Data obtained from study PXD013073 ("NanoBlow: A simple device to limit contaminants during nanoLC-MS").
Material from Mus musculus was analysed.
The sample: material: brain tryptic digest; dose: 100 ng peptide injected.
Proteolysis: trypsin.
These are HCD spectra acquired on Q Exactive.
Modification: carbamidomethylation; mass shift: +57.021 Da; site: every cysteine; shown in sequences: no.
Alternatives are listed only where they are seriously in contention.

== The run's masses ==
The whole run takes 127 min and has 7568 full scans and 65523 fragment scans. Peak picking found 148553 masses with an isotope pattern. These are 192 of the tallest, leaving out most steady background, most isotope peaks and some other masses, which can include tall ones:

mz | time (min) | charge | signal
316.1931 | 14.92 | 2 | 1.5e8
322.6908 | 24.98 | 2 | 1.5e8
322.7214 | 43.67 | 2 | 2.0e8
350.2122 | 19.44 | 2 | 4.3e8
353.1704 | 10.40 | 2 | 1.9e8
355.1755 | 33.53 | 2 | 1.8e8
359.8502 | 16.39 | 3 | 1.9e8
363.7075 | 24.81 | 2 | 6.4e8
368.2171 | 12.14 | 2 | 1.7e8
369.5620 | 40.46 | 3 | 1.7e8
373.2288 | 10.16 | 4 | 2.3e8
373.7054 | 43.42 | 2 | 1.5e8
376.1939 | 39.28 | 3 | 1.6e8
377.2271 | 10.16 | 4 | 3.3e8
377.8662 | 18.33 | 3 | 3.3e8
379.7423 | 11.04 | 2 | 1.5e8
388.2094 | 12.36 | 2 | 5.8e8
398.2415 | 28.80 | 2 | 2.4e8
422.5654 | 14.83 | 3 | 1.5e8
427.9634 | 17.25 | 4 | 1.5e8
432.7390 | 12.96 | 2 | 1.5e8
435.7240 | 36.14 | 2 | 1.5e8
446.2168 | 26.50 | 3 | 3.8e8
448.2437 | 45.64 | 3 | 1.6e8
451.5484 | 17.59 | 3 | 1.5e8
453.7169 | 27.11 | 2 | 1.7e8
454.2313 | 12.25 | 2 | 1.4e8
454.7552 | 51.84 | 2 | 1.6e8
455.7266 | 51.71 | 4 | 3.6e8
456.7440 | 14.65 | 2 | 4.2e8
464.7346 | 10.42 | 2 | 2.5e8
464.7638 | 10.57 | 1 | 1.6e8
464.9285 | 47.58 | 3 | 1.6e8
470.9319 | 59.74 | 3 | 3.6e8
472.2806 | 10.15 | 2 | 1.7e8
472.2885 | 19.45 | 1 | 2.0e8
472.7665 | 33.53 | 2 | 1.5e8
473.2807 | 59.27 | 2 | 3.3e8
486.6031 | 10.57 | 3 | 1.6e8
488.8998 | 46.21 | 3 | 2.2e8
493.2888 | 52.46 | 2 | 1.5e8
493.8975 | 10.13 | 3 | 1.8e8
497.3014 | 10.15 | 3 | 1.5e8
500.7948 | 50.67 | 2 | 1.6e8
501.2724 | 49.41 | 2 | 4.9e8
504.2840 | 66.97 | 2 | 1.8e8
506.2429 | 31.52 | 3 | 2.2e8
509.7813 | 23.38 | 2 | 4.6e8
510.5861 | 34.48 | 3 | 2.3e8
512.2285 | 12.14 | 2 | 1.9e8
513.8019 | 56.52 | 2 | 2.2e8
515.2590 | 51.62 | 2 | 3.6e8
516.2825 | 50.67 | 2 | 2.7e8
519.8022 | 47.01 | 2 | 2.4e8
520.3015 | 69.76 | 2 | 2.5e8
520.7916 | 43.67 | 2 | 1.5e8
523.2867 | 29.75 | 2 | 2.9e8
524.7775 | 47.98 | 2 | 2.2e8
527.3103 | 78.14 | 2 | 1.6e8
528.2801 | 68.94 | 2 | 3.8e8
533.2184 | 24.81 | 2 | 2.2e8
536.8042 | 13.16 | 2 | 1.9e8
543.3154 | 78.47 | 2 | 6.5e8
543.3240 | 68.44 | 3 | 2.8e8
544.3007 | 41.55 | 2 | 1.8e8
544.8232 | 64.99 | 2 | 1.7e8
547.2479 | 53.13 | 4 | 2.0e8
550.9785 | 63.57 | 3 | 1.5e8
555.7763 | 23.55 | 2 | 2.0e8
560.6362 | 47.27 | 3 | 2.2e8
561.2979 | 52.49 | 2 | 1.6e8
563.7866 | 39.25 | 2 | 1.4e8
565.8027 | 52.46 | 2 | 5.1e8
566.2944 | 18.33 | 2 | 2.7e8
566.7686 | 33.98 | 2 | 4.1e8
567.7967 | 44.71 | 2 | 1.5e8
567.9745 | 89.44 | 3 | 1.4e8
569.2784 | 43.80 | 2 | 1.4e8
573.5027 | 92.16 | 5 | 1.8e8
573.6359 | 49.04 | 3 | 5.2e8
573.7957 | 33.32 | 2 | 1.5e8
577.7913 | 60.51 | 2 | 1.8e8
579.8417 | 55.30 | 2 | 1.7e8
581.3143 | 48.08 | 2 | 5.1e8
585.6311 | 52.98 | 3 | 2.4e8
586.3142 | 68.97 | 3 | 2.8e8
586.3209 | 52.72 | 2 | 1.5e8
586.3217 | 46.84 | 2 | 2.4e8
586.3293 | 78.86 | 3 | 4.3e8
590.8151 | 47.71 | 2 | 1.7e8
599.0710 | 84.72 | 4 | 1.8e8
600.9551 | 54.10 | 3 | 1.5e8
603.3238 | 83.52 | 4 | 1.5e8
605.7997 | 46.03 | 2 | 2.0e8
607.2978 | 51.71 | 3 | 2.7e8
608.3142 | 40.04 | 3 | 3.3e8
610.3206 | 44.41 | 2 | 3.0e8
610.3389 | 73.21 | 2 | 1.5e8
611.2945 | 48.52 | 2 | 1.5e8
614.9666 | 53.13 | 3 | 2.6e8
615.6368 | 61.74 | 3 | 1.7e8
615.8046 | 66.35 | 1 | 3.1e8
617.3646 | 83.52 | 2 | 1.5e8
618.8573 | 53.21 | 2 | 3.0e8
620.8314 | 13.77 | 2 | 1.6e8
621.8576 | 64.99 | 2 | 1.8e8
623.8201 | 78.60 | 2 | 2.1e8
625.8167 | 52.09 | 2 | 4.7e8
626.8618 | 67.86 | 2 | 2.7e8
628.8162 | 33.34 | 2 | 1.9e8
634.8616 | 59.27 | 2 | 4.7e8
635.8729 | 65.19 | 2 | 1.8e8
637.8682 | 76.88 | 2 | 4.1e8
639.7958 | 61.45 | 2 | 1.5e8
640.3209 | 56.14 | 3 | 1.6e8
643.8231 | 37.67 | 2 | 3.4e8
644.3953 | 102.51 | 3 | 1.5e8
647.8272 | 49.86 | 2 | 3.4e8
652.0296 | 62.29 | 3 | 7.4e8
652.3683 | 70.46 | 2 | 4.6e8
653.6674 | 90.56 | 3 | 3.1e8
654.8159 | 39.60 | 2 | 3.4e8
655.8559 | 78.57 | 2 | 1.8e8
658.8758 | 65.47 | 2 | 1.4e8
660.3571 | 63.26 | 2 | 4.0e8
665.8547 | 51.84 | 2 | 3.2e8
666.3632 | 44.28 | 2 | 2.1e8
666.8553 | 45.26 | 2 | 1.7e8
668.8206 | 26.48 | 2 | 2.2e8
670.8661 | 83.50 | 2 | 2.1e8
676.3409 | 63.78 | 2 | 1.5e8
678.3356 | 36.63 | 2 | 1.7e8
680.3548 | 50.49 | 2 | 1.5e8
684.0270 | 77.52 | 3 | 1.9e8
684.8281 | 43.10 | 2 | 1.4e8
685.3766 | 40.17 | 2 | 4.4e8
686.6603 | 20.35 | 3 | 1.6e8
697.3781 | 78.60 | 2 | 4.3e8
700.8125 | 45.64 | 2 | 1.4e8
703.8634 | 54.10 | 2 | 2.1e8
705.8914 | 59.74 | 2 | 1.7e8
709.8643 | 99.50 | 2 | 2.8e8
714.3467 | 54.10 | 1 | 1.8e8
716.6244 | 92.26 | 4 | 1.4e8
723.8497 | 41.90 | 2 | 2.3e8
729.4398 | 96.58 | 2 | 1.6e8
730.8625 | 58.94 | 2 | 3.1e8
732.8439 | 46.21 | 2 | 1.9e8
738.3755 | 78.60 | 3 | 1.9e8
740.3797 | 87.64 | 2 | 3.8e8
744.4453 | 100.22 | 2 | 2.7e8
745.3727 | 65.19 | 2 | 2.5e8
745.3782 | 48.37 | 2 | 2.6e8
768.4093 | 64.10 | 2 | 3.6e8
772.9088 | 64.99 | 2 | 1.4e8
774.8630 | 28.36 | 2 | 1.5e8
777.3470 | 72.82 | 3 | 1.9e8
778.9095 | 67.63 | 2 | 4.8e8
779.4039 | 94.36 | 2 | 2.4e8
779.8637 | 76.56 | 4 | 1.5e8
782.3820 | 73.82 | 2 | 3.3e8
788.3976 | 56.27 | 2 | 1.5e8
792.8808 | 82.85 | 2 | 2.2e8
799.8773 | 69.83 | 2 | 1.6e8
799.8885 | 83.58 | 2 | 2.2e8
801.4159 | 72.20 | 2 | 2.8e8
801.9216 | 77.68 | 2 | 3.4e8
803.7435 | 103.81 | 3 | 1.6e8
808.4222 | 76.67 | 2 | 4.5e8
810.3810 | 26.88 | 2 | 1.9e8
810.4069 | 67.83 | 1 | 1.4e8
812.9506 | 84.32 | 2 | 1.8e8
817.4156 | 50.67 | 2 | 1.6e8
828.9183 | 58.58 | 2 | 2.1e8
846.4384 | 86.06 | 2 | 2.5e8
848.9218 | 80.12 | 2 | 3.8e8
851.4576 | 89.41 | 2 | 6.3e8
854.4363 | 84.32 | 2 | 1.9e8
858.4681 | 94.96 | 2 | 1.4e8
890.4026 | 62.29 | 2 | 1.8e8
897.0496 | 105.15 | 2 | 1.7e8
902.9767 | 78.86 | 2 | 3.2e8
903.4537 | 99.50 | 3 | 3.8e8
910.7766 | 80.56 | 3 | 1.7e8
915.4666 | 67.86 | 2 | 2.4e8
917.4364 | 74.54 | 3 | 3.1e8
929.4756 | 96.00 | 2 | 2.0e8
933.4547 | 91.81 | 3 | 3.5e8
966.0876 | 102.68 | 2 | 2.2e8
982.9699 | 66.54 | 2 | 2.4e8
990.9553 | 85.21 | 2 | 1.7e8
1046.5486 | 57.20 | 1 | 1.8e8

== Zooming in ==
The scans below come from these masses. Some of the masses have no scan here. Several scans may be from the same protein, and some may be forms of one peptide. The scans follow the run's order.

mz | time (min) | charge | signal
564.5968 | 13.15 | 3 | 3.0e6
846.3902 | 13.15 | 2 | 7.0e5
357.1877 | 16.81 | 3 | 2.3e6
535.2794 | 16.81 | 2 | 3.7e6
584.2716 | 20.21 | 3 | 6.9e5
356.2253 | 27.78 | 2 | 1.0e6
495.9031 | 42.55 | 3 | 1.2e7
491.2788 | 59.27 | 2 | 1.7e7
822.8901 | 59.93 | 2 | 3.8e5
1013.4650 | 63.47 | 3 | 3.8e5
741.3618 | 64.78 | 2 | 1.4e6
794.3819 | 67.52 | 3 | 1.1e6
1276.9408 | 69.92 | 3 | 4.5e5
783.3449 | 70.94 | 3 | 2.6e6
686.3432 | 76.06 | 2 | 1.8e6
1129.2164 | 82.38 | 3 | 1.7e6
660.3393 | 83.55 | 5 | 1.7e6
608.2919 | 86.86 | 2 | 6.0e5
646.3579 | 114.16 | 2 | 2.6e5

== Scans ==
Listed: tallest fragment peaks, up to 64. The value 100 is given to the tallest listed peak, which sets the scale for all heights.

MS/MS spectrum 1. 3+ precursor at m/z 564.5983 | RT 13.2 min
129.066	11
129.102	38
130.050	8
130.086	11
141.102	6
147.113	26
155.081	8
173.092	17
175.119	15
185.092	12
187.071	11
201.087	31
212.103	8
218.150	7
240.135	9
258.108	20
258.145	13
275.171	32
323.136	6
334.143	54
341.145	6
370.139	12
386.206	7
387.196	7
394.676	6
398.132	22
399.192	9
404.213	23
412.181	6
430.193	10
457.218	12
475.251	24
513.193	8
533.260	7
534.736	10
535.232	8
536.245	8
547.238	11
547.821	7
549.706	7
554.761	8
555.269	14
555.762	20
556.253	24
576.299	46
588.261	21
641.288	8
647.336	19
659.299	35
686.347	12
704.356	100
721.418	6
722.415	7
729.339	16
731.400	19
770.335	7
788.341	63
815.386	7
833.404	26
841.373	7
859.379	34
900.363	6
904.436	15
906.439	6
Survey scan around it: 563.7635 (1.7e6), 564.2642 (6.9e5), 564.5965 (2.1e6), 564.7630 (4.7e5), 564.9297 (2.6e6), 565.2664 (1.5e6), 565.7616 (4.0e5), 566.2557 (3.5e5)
Possible peptides:
1) KESGEGAEAEGATAEGAK, probability 0.99
Ions assigned: 129.066 (int GA), 129.102 (y1-H2O), 130.086 (y1-NH3), 147.113 (y1), 173.092 (b3++), 187.071 (int GE), 201.087 (int AE), 218.150 (y2), 240.135 (b2-H2O), 258.108 (int EGA), 258.145 (b2), 275.171 (y3), 386.206 (y4-H2O), 394.676 (b8++), 404.213 (y4), 430.193 (b9++), 475.251 (y5), 576.299 (y6), 588.261 (b6), 641.288 (b7-H2O), 647.336 (y7), 659.299 (b7), 686.347 (y8-H2O), 704.356 (y8), 770.335 (b8-H2O), 788.341 (b8), 815.386 (y9-H2O), 833.404 (y9), 841.373 (b9-H2O), 859.379 (b9), 904.436 (y10)

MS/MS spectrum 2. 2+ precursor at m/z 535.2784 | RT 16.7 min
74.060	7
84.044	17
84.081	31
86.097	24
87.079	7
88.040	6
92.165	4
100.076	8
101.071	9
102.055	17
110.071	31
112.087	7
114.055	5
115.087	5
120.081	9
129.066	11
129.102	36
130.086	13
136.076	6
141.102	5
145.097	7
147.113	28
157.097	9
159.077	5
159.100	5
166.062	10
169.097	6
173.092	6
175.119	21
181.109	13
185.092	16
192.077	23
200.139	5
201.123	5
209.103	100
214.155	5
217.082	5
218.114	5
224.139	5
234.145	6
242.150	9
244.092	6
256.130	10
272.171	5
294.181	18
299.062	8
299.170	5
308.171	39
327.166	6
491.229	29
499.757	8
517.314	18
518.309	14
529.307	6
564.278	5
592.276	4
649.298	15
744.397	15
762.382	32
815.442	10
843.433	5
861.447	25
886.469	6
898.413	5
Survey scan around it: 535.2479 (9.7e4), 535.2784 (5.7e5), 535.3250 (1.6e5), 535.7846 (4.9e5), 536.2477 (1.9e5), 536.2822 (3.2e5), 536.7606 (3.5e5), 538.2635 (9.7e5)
Possible peptides:
1) AHVIGTPCSK, probability 0.99
Ions assigned: 74.060 (T immonium), 84.081 (K-NH3 immonium), 86.097 (L/I immonium), 110.071 (H immonium), 129.102 (y1-H2O), 130.086 (y1-NH3), 147.113 (y1), 159.077 (int GT), 181.109 (a2), 209.103 (b2), 234.145 (y2), 256.130 (int GTP), 308.171 (b3), 491.229 (y4), 499.757 (y9++), 592.276 (y5), 649.298 (y6), 762.382 (y7), 843.433 (y8-H2O), 861.447 (y8)

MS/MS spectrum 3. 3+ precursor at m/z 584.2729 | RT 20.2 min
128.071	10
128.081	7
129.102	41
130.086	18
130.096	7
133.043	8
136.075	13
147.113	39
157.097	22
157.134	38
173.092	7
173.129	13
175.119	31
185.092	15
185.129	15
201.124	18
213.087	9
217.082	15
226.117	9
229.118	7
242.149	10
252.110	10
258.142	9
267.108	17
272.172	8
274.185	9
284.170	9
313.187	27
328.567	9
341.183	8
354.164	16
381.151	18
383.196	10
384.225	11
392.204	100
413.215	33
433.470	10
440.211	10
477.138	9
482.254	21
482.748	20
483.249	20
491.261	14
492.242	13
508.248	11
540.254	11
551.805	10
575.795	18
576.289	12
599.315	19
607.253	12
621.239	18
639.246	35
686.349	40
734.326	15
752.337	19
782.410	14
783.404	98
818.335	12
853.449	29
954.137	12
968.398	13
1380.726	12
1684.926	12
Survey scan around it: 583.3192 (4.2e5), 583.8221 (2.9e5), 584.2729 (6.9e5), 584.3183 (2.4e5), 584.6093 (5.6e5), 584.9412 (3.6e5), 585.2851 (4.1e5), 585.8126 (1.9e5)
Possible peptides:
1) DQHNGSLTDPSSVHEK, probability 0.99
Ions assigned: 129.102 (y1-H2O), 130.086 (y1-NH3), 147.113 (y1), 157.097 (int PS-CO), 173.129 (int SL-CO), 185.092 (int PS), 201.124 (int SL), 213.087 (int DP), 217.082 (int TD), 252.110 (int HN), 258.142 (y2-H2O), 267.108 (int HE), 381.151 (b3), 383.196 (y7-H2O++), 392.204 (y7++), 413.215 (y3), 508.248 (int PSSVH), 599.315 (y5), 621.239 (b6-H2O), 639.246 (b6), 686.349 (y6), 734.326 (b7-H2O), 752.337 (b7), 783.404 (y7), 968.398 (b9)

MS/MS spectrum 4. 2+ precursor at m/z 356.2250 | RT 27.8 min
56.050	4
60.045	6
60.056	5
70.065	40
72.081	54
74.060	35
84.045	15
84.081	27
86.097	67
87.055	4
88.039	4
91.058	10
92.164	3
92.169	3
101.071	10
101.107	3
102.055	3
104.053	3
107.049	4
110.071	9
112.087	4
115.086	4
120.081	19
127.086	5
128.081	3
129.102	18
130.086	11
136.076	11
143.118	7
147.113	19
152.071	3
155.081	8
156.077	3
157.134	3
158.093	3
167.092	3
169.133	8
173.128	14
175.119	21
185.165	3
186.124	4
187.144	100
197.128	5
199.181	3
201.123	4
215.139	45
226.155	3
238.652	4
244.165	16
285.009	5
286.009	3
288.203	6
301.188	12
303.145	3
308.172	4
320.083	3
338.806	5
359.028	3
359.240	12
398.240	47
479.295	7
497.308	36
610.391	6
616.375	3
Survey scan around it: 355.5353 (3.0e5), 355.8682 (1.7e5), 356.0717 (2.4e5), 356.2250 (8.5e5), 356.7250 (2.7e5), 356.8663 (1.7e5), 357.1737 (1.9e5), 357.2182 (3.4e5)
Possible peptides:
1) TLVPGPK, probability 0.99
Ions assigned: 70.065 (P immonium), 72.081 (V immonium), 74.060 (a1), 84.081 (K-NH3 immonium), 86.097 (L/I immonium), 101.107 (K immonium), 127.086 (int PG-CO), 129.102 (y1-H2O), 130.086 (y1-NH3), 147.113 (y1), 155.081 (int PG), 187.144 (a2), 197.128 (b2-H2O), 215.139 (b2), 226.155 (y2-H2O), 244.165 (y2), 301.188 (y3), 398.240 (y4), 497.308 (y5), 610.391 (y6)

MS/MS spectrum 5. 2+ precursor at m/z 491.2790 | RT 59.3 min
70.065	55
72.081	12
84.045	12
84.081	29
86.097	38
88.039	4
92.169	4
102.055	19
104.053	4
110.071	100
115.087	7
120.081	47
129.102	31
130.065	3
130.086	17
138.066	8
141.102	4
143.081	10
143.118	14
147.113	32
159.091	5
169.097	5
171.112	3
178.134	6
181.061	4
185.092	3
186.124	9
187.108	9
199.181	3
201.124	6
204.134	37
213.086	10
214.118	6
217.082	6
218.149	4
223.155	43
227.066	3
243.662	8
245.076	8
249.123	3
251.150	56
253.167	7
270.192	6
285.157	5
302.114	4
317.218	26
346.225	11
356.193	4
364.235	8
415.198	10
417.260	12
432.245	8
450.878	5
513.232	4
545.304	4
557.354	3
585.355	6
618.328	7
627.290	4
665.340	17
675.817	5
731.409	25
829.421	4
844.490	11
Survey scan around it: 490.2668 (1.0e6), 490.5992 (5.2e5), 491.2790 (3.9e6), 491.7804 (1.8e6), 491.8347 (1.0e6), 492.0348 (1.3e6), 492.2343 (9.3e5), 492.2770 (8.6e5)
Possible peptides:
1) HLLWDLGK, probability 0.99
Ions assigned: 84.081 (K-NH3 immonium), 86.097 (L/I immonium), 88.039 (D immonium), 110.071 (H immonium), 129.102 (y1-H2O), 130.086 (y1-NH3), 143.118 (int LG-CO), 147.113 (y1), 159.091 (W immonium), 171.112 (int LG), 186.124 (y2-H2O), 187.108 (y2-NH3), 204.134 (y2), 223.155 (a2), 251.150 (b2), 302.114 (int WD), 317.218 (y3), 346.225 (b3-H2O), 364.235 (b3), 415.198 (int LWD), 432.245 (y4), 618.328 (y5), 665.340 (b5), 731.409 (y6), 844.490 (y7)

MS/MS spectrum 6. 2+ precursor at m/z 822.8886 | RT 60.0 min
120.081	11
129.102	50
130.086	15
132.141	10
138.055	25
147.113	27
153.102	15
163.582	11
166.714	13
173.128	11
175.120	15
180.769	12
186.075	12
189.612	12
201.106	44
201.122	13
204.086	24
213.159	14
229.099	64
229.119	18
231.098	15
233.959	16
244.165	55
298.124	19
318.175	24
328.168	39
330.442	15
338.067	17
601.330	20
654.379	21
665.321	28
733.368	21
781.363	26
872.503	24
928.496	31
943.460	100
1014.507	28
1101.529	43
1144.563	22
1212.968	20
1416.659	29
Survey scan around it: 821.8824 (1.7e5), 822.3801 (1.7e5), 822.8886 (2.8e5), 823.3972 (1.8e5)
Possible peptides:
1) EVSPMSAPNMPSIER, probability 0.99
Ions assigned: 175.120 (y1), 201.122 (a2), 229.119 (b2), 601.330 (y5), 665.321 (y12++), 781.363 (b8-H2O), 943.460 (y8), 1014.507 (y9), 1101.529 (y10), 1416.659 (y13)

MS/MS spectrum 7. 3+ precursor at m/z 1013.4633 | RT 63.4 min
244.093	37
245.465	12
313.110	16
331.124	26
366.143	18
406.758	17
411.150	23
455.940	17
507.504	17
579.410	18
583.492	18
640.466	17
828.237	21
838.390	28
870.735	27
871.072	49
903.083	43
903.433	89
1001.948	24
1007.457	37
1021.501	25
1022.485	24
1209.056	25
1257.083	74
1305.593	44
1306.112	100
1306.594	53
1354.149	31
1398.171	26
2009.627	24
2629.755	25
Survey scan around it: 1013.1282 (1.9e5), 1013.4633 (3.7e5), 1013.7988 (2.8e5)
Possible peptides:
1) QDSPPPPYDTYPRPPSMSCASPYVEAK via the M+1 peak, probability 0.60
Ions assigned: 244.093 (b2), 313.110 (b3-H2O), 331.124 (b3), 411.150 (b4-NH3), 1007.457 (b18++), 1257.083 (y22++), 1305.593 (y23++), 1354.149 (y24++)

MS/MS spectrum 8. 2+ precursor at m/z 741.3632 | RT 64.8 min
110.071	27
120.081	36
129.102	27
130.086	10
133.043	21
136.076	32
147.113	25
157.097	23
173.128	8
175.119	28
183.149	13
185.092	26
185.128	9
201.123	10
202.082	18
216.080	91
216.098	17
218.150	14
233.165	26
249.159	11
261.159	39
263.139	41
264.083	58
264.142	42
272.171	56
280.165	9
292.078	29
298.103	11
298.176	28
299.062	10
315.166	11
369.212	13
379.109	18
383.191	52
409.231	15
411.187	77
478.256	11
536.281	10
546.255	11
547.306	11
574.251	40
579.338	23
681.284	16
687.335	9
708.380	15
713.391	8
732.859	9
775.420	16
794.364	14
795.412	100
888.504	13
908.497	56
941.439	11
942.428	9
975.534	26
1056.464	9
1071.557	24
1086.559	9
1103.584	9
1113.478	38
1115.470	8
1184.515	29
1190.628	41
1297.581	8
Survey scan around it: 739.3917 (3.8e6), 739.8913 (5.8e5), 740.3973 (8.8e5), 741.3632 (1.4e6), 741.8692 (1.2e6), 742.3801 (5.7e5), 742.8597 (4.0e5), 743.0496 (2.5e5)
Possible peptides:
1) CMSQSLDLSELAK, probability 0.99
Ions assigned: 129.102 (y1-H2O), 130.086 (y1-NH3), 133.043 (a1), 147.113 (y1), 201.123 (y2-NH3), 218.150 (y2), 264.083 (a2), 292.078 (b2), 379.109 (b3), 547.306 (y5), 775.420 (y7), 888.504 (y8), 975.534 (y9), 1086.559 (y10-NH3), 1190.628 (y11)

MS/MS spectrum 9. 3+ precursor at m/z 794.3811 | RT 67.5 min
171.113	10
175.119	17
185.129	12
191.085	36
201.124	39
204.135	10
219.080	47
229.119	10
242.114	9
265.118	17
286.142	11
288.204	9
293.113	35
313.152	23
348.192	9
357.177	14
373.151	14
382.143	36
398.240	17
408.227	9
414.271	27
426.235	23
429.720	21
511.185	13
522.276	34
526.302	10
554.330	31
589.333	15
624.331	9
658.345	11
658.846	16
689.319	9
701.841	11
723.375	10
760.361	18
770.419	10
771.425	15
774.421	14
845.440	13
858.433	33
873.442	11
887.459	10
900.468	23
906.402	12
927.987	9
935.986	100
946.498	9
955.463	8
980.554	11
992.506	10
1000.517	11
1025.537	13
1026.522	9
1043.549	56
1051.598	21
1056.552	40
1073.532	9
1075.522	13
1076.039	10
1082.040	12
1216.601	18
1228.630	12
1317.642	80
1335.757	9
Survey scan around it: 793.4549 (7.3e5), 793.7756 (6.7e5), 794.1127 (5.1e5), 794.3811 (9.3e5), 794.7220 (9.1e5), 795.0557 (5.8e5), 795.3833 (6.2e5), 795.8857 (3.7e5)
Possible peptides:
1) SMYEPGSALKPFGGTPGDELATR, probability 0.90
Ions assigned: 175.119 (y1), 191.085 (a2), 219.080 (b2), 242.114 (int PGS), 313.152 (int PGSA), 382.143 (b3), 426.235 (int PGSAL), 429.720 (y8++), 511.185 (b4), 554.330 (int PGSALK), 589.333 (y5), 723.375 (y14++), 858.433 (y8), 887.459 (y18++), 935.986 (y19++), 1000.517 (y20++), 1073.532 (y11), 1082.040 (y21++), 1317.642 (y13)

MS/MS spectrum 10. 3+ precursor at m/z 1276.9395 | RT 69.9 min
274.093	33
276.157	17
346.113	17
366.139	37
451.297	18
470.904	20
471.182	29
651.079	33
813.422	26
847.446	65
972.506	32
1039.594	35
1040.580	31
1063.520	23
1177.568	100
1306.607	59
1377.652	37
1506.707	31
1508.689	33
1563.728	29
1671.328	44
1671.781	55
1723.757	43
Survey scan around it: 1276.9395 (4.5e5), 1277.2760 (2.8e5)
Possible peptides:
1) SGGASEPLLPHQPSLETQLYCGQAEGGSEGPSTSGTLK via the M+1 peak, probability 0.40
2) SGGASEPLLPHQPSLETQLYCGQ[+0.9840]AEGGSEGPSTSGTLK, probability 0.10
3) SGGASEPLLPHQPSLETQ[+0.9840]LYCGQAEGGSEGPSTSGTLK, probability 0.05
4) SGGASEPLLPHQ[+0.9840]PSLETQLYCGQAEGGSEGPSTSGTLK, probability 0.05
Ions assigned for the first candidate: 471.182 (b6-H2O), 847.446 (y9), 1063.520 (y11), 1177.568 (y13), 1306.607 (y14), 1377.652 (y15), 1508.689 (y29++)

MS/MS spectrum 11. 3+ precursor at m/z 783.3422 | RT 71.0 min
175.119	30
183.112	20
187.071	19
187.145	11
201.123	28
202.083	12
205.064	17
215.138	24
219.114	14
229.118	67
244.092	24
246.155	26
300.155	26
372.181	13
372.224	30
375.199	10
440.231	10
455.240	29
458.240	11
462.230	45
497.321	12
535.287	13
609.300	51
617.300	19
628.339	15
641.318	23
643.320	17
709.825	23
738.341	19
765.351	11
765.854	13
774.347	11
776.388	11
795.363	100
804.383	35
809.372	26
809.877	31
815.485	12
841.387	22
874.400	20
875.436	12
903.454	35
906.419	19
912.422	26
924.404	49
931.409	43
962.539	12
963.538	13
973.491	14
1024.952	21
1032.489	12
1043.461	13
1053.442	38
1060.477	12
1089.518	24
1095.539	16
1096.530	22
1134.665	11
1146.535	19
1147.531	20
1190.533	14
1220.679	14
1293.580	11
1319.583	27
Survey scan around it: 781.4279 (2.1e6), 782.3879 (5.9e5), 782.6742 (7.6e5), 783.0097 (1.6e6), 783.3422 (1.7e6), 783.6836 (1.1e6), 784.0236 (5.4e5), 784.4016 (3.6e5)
Possible peptides:
1) LDAWDEAQ[+0.9840]VEFMASHGNEAAR, probability 0.60
2) LDAWDEAQVEFMASHGNEAAR via the M+1 peak, probability 0.35
Either deamidation, or the instrument picked a heavier isotope.
Ions assigned for the first candidate: 175.119 (y1), 201.123 (a2), 229.118 (b2), 246.155 (y2), 300.155 (b3), 617.300 (y6), 709.825 (y13++), 765.351 (y14-H2O++), 765.854 (y14-H2O++ isotope), 774.347 (y14++), 809.877 (y15++), 841.387 (y8), 874.400 (y16++), 912.422 (y9), 1024.952 (y18++), 1043.461 (y10), 1060.477 (y19++), 1190.533 (y11), 1319.583 (y12)

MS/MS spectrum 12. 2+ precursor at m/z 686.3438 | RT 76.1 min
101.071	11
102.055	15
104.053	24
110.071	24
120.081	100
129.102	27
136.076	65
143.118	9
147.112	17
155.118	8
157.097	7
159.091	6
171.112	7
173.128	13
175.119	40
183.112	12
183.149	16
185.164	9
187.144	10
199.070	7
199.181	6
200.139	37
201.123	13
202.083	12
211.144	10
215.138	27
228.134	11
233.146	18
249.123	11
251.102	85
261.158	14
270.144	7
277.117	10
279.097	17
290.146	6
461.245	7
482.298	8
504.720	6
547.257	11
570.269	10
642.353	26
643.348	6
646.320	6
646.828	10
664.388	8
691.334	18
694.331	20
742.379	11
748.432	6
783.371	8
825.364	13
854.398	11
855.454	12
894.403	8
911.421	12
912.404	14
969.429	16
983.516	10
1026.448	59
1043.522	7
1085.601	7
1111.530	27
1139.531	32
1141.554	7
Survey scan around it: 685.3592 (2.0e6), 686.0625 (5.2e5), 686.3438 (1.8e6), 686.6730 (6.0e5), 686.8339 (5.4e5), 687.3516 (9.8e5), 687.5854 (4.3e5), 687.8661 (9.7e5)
Possible peptides:
1) RFNEFMSNILT, probability 0.99
Ions assigned: 102.055 (y1-H2O), 104.053 (M immonium), 120.081 (F immonium), 215.138 (y2-H2O), 504.720 (b8-H2O++), 547.257 (b4), 570.269 (b9++), 694.331 (b5), 825.364 (b6), 912.404 (b7), 1026.448 (b8), 1111.530 (a9), 1139.531 (b9)

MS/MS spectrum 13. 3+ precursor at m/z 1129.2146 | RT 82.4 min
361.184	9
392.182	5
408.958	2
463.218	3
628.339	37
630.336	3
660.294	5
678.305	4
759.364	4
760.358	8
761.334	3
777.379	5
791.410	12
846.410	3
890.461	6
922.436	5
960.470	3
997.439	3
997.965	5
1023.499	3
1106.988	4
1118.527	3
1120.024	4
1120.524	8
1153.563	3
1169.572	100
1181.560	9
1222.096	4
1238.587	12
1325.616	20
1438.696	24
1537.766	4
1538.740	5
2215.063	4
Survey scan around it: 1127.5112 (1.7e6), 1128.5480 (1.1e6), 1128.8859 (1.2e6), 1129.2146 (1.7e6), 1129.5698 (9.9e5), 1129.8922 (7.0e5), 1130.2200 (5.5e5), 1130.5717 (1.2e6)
Possible peptides: not identified

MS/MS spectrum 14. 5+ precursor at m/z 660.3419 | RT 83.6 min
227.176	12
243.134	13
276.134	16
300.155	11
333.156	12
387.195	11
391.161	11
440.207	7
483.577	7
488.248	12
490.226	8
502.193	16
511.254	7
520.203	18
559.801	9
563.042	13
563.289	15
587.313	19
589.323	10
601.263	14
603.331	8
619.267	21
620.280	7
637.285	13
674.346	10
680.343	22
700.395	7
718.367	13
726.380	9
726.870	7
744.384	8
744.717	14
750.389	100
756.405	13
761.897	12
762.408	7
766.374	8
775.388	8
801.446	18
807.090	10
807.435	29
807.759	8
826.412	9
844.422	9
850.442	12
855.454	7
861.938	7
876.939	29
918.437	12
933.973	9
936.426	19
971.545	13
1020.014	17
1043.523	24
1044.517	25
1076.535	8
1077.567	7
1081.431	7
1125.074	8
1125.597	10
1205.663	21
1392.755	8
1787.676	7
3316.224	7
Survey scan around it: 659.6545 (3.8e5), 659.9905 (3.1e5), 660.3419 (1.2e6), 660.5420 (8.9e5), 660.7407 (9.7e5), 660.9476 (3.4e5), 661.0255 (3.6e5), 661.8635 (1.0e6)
Possible peptides:
1) ESGYTVLEGLPLSTQGHHWPHGITIVTPDR, probability 0.90
Ions assigned: 243.134 (int LE), 300.155 (int LEG), 387.195 (y3), 488.248 (y4), 520.203 (b5-H2O), 587.313 (y5), 603.331 (y11++), 619.267 (b6-H2O), 637.285 (b6), 680.343 (y18+++), 700.395 (y6), 750.389 (y20+++), 756.405 (y13-NH3++), 801.446 (y7), 807.090 (y22+++), 861.938 (y15++), 876.939 (b17-NH3++), 918.437 (b9-H2O), 936.426 (b9), 971.545 (y9), 1020.014 (y18++), 1076.535 (y19++), 1125.074 (y20++), 1205.663 (y11)

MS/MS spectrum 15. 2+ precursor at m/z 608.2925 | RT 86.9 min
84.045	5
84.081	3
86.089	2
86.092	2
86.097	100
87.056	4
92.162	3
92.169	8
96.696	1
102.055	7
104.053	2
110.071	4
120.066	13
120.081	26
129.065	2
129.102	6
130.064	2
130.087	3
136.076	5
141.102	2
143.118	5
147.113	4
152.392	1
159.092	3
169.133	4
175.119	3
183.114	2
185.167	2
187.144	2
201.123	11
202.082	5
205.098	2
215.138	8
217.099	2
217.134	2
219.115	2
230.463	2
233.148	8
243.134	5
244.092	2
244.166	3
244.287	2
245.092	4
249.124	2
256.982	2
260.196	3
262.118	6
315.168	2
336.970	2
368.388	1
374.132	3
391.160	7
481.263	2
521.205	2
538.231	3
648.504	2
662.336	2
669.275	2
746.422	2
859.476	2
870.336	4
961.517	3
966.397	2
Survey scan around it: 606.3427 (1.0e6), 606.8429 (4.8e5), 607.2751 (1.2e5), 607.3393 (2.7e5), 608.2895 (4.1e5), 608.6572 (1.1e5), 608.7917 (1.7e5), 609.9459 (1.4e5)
Compared with scan 12, this peptide measures about 156.10 Da lighter. Moved by the same mass: that scan's b4 to 391.160 (b3 here), b5 to 538.231 (b4 here), b6 to 669.275 (b5 here), b8 to 870.336 (b7 here).
Possible peptides:
1) FNEFMSNILT, probability 0.99
Ions assigned: 84.045 (E-H2O immonium), 86.097 (L/I immonium), 87.056 (N immonium), 102.055 (y1-H2O), 104.053 (M immonium), 120.066 (y1), 120.081 (F immonium), 202.082 (int SN), 215.138 (y2-H2O), 233.148 (y2), 244.092 (int NE), 245.092 (b2-NH3), 262.118 (b2), 315.168 (int SNI), 374.132 (b3-NH3), 391.160 (b3), 521.205 (b4-NH3), 538.231 (b4), 669.275 (b5), 870.336 (b7), 966.397 (b8-NH3)

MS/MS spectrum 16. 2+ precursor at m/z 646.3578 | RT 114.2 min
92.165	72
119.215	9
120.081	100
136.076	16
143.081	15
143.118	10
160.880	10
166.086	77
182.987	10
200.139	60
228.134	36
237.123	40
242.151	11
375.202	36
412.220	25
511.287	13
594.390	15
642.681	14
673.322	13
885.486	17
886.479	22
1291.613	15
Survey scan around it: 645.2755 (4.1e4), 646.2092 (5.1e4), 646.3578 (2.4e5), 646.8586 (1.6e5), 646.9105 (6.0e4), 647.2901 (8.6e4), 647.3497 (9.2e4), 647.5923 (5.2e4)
Possible peptides:
1) NLFPSNLVVAAF, probability 0.99
Ions assigned: 120.081 (F immonium), 143.081 (int AA), 166.086 (y1), 200.139 (a2), 228.134 (b2), 237.123 (y2), 242.151 (int VAA), 375.202 (b3), 412.220 (int PSNL), 511.287 (int PSNLV), 885.486 (b8)

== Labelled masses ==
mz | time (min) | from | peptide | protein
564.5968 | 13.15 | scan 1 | KESGEGAEAEGATAEGAK | Marcks
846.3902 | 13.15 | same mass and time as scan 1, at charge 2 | KESGEGAEAEGATAEGAK | Marcks
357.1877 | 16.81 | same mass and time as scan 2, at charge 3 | AHVIGTPCSK | Omg
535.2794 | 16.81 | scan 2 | AHVIGTPCSK | Omg
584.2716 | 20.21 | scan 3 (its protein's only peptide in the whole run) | DQHNGSLTDPSSVHEK | Vmp1 (rests on one peptide)
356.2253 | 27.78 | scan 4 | TLVPGPK | Fkbp8
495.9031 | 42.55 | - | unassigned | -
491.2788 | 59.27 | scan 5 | HLLWDLGK | Sdhc
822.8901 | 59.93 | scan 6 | EVSPMSAPNMPSIER | Cacna1e
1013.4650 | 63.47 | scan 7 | QDSPPPPYDTYPRPPSMSCASPYVEAK via the M+1 peak (uncertain) | Cnksr2, if the peptide is right
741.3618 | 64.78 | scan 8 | CMSQSLDLSELAK | Git1
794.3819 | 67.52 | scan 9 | SMYEPGSALKPFGGTPGDELATR | Git1
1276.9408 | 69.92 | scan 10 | SGGASEPLLPHQPSLETQLYCGQAEGGSEGPSTSGTLK via the M+1 peak (only a guess) | Slc4a1, if the peptide is right
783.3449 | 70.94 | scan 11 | LDAWDEAQ[+0.9840]VEFMASHGNEAAR (uncertain) | Adap1
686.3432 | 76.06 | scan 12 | RFNEFMSNILT | Pip4k2b
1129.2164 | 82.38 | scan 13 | unassigned | -
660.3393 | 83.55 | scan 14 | ESGYTVLEGLPLSTQGHHWPHGITIVTPDR | Adap1
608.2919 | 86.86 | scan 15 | FNEFMSNILT | Pip4k2b
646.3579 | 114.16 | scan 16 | NLFPSNLVVAAF | Slc1a4

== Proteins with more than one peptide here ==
- Scans 8 and 9: 2 peptides of ARF GTPase-activating protein GIT1 (Git1, Q68FF6). These scans cover residues 259-271 and 517-539 of its 770 residues.
- Scans 11 and 14: 2 peptides of ArfGAP with dual PH domains 1 (Adap1, E9PY16). These scans cover residues 62-82 and 303-332 of its 374 residues.
- Scans 12 and 15: 2 peptides of Phosphatidylinositol 5-phosphate 4-kinase type-2 beta (Pip4k2b, Q80XI4). These scans cover residues 406-416 of its 416 residues.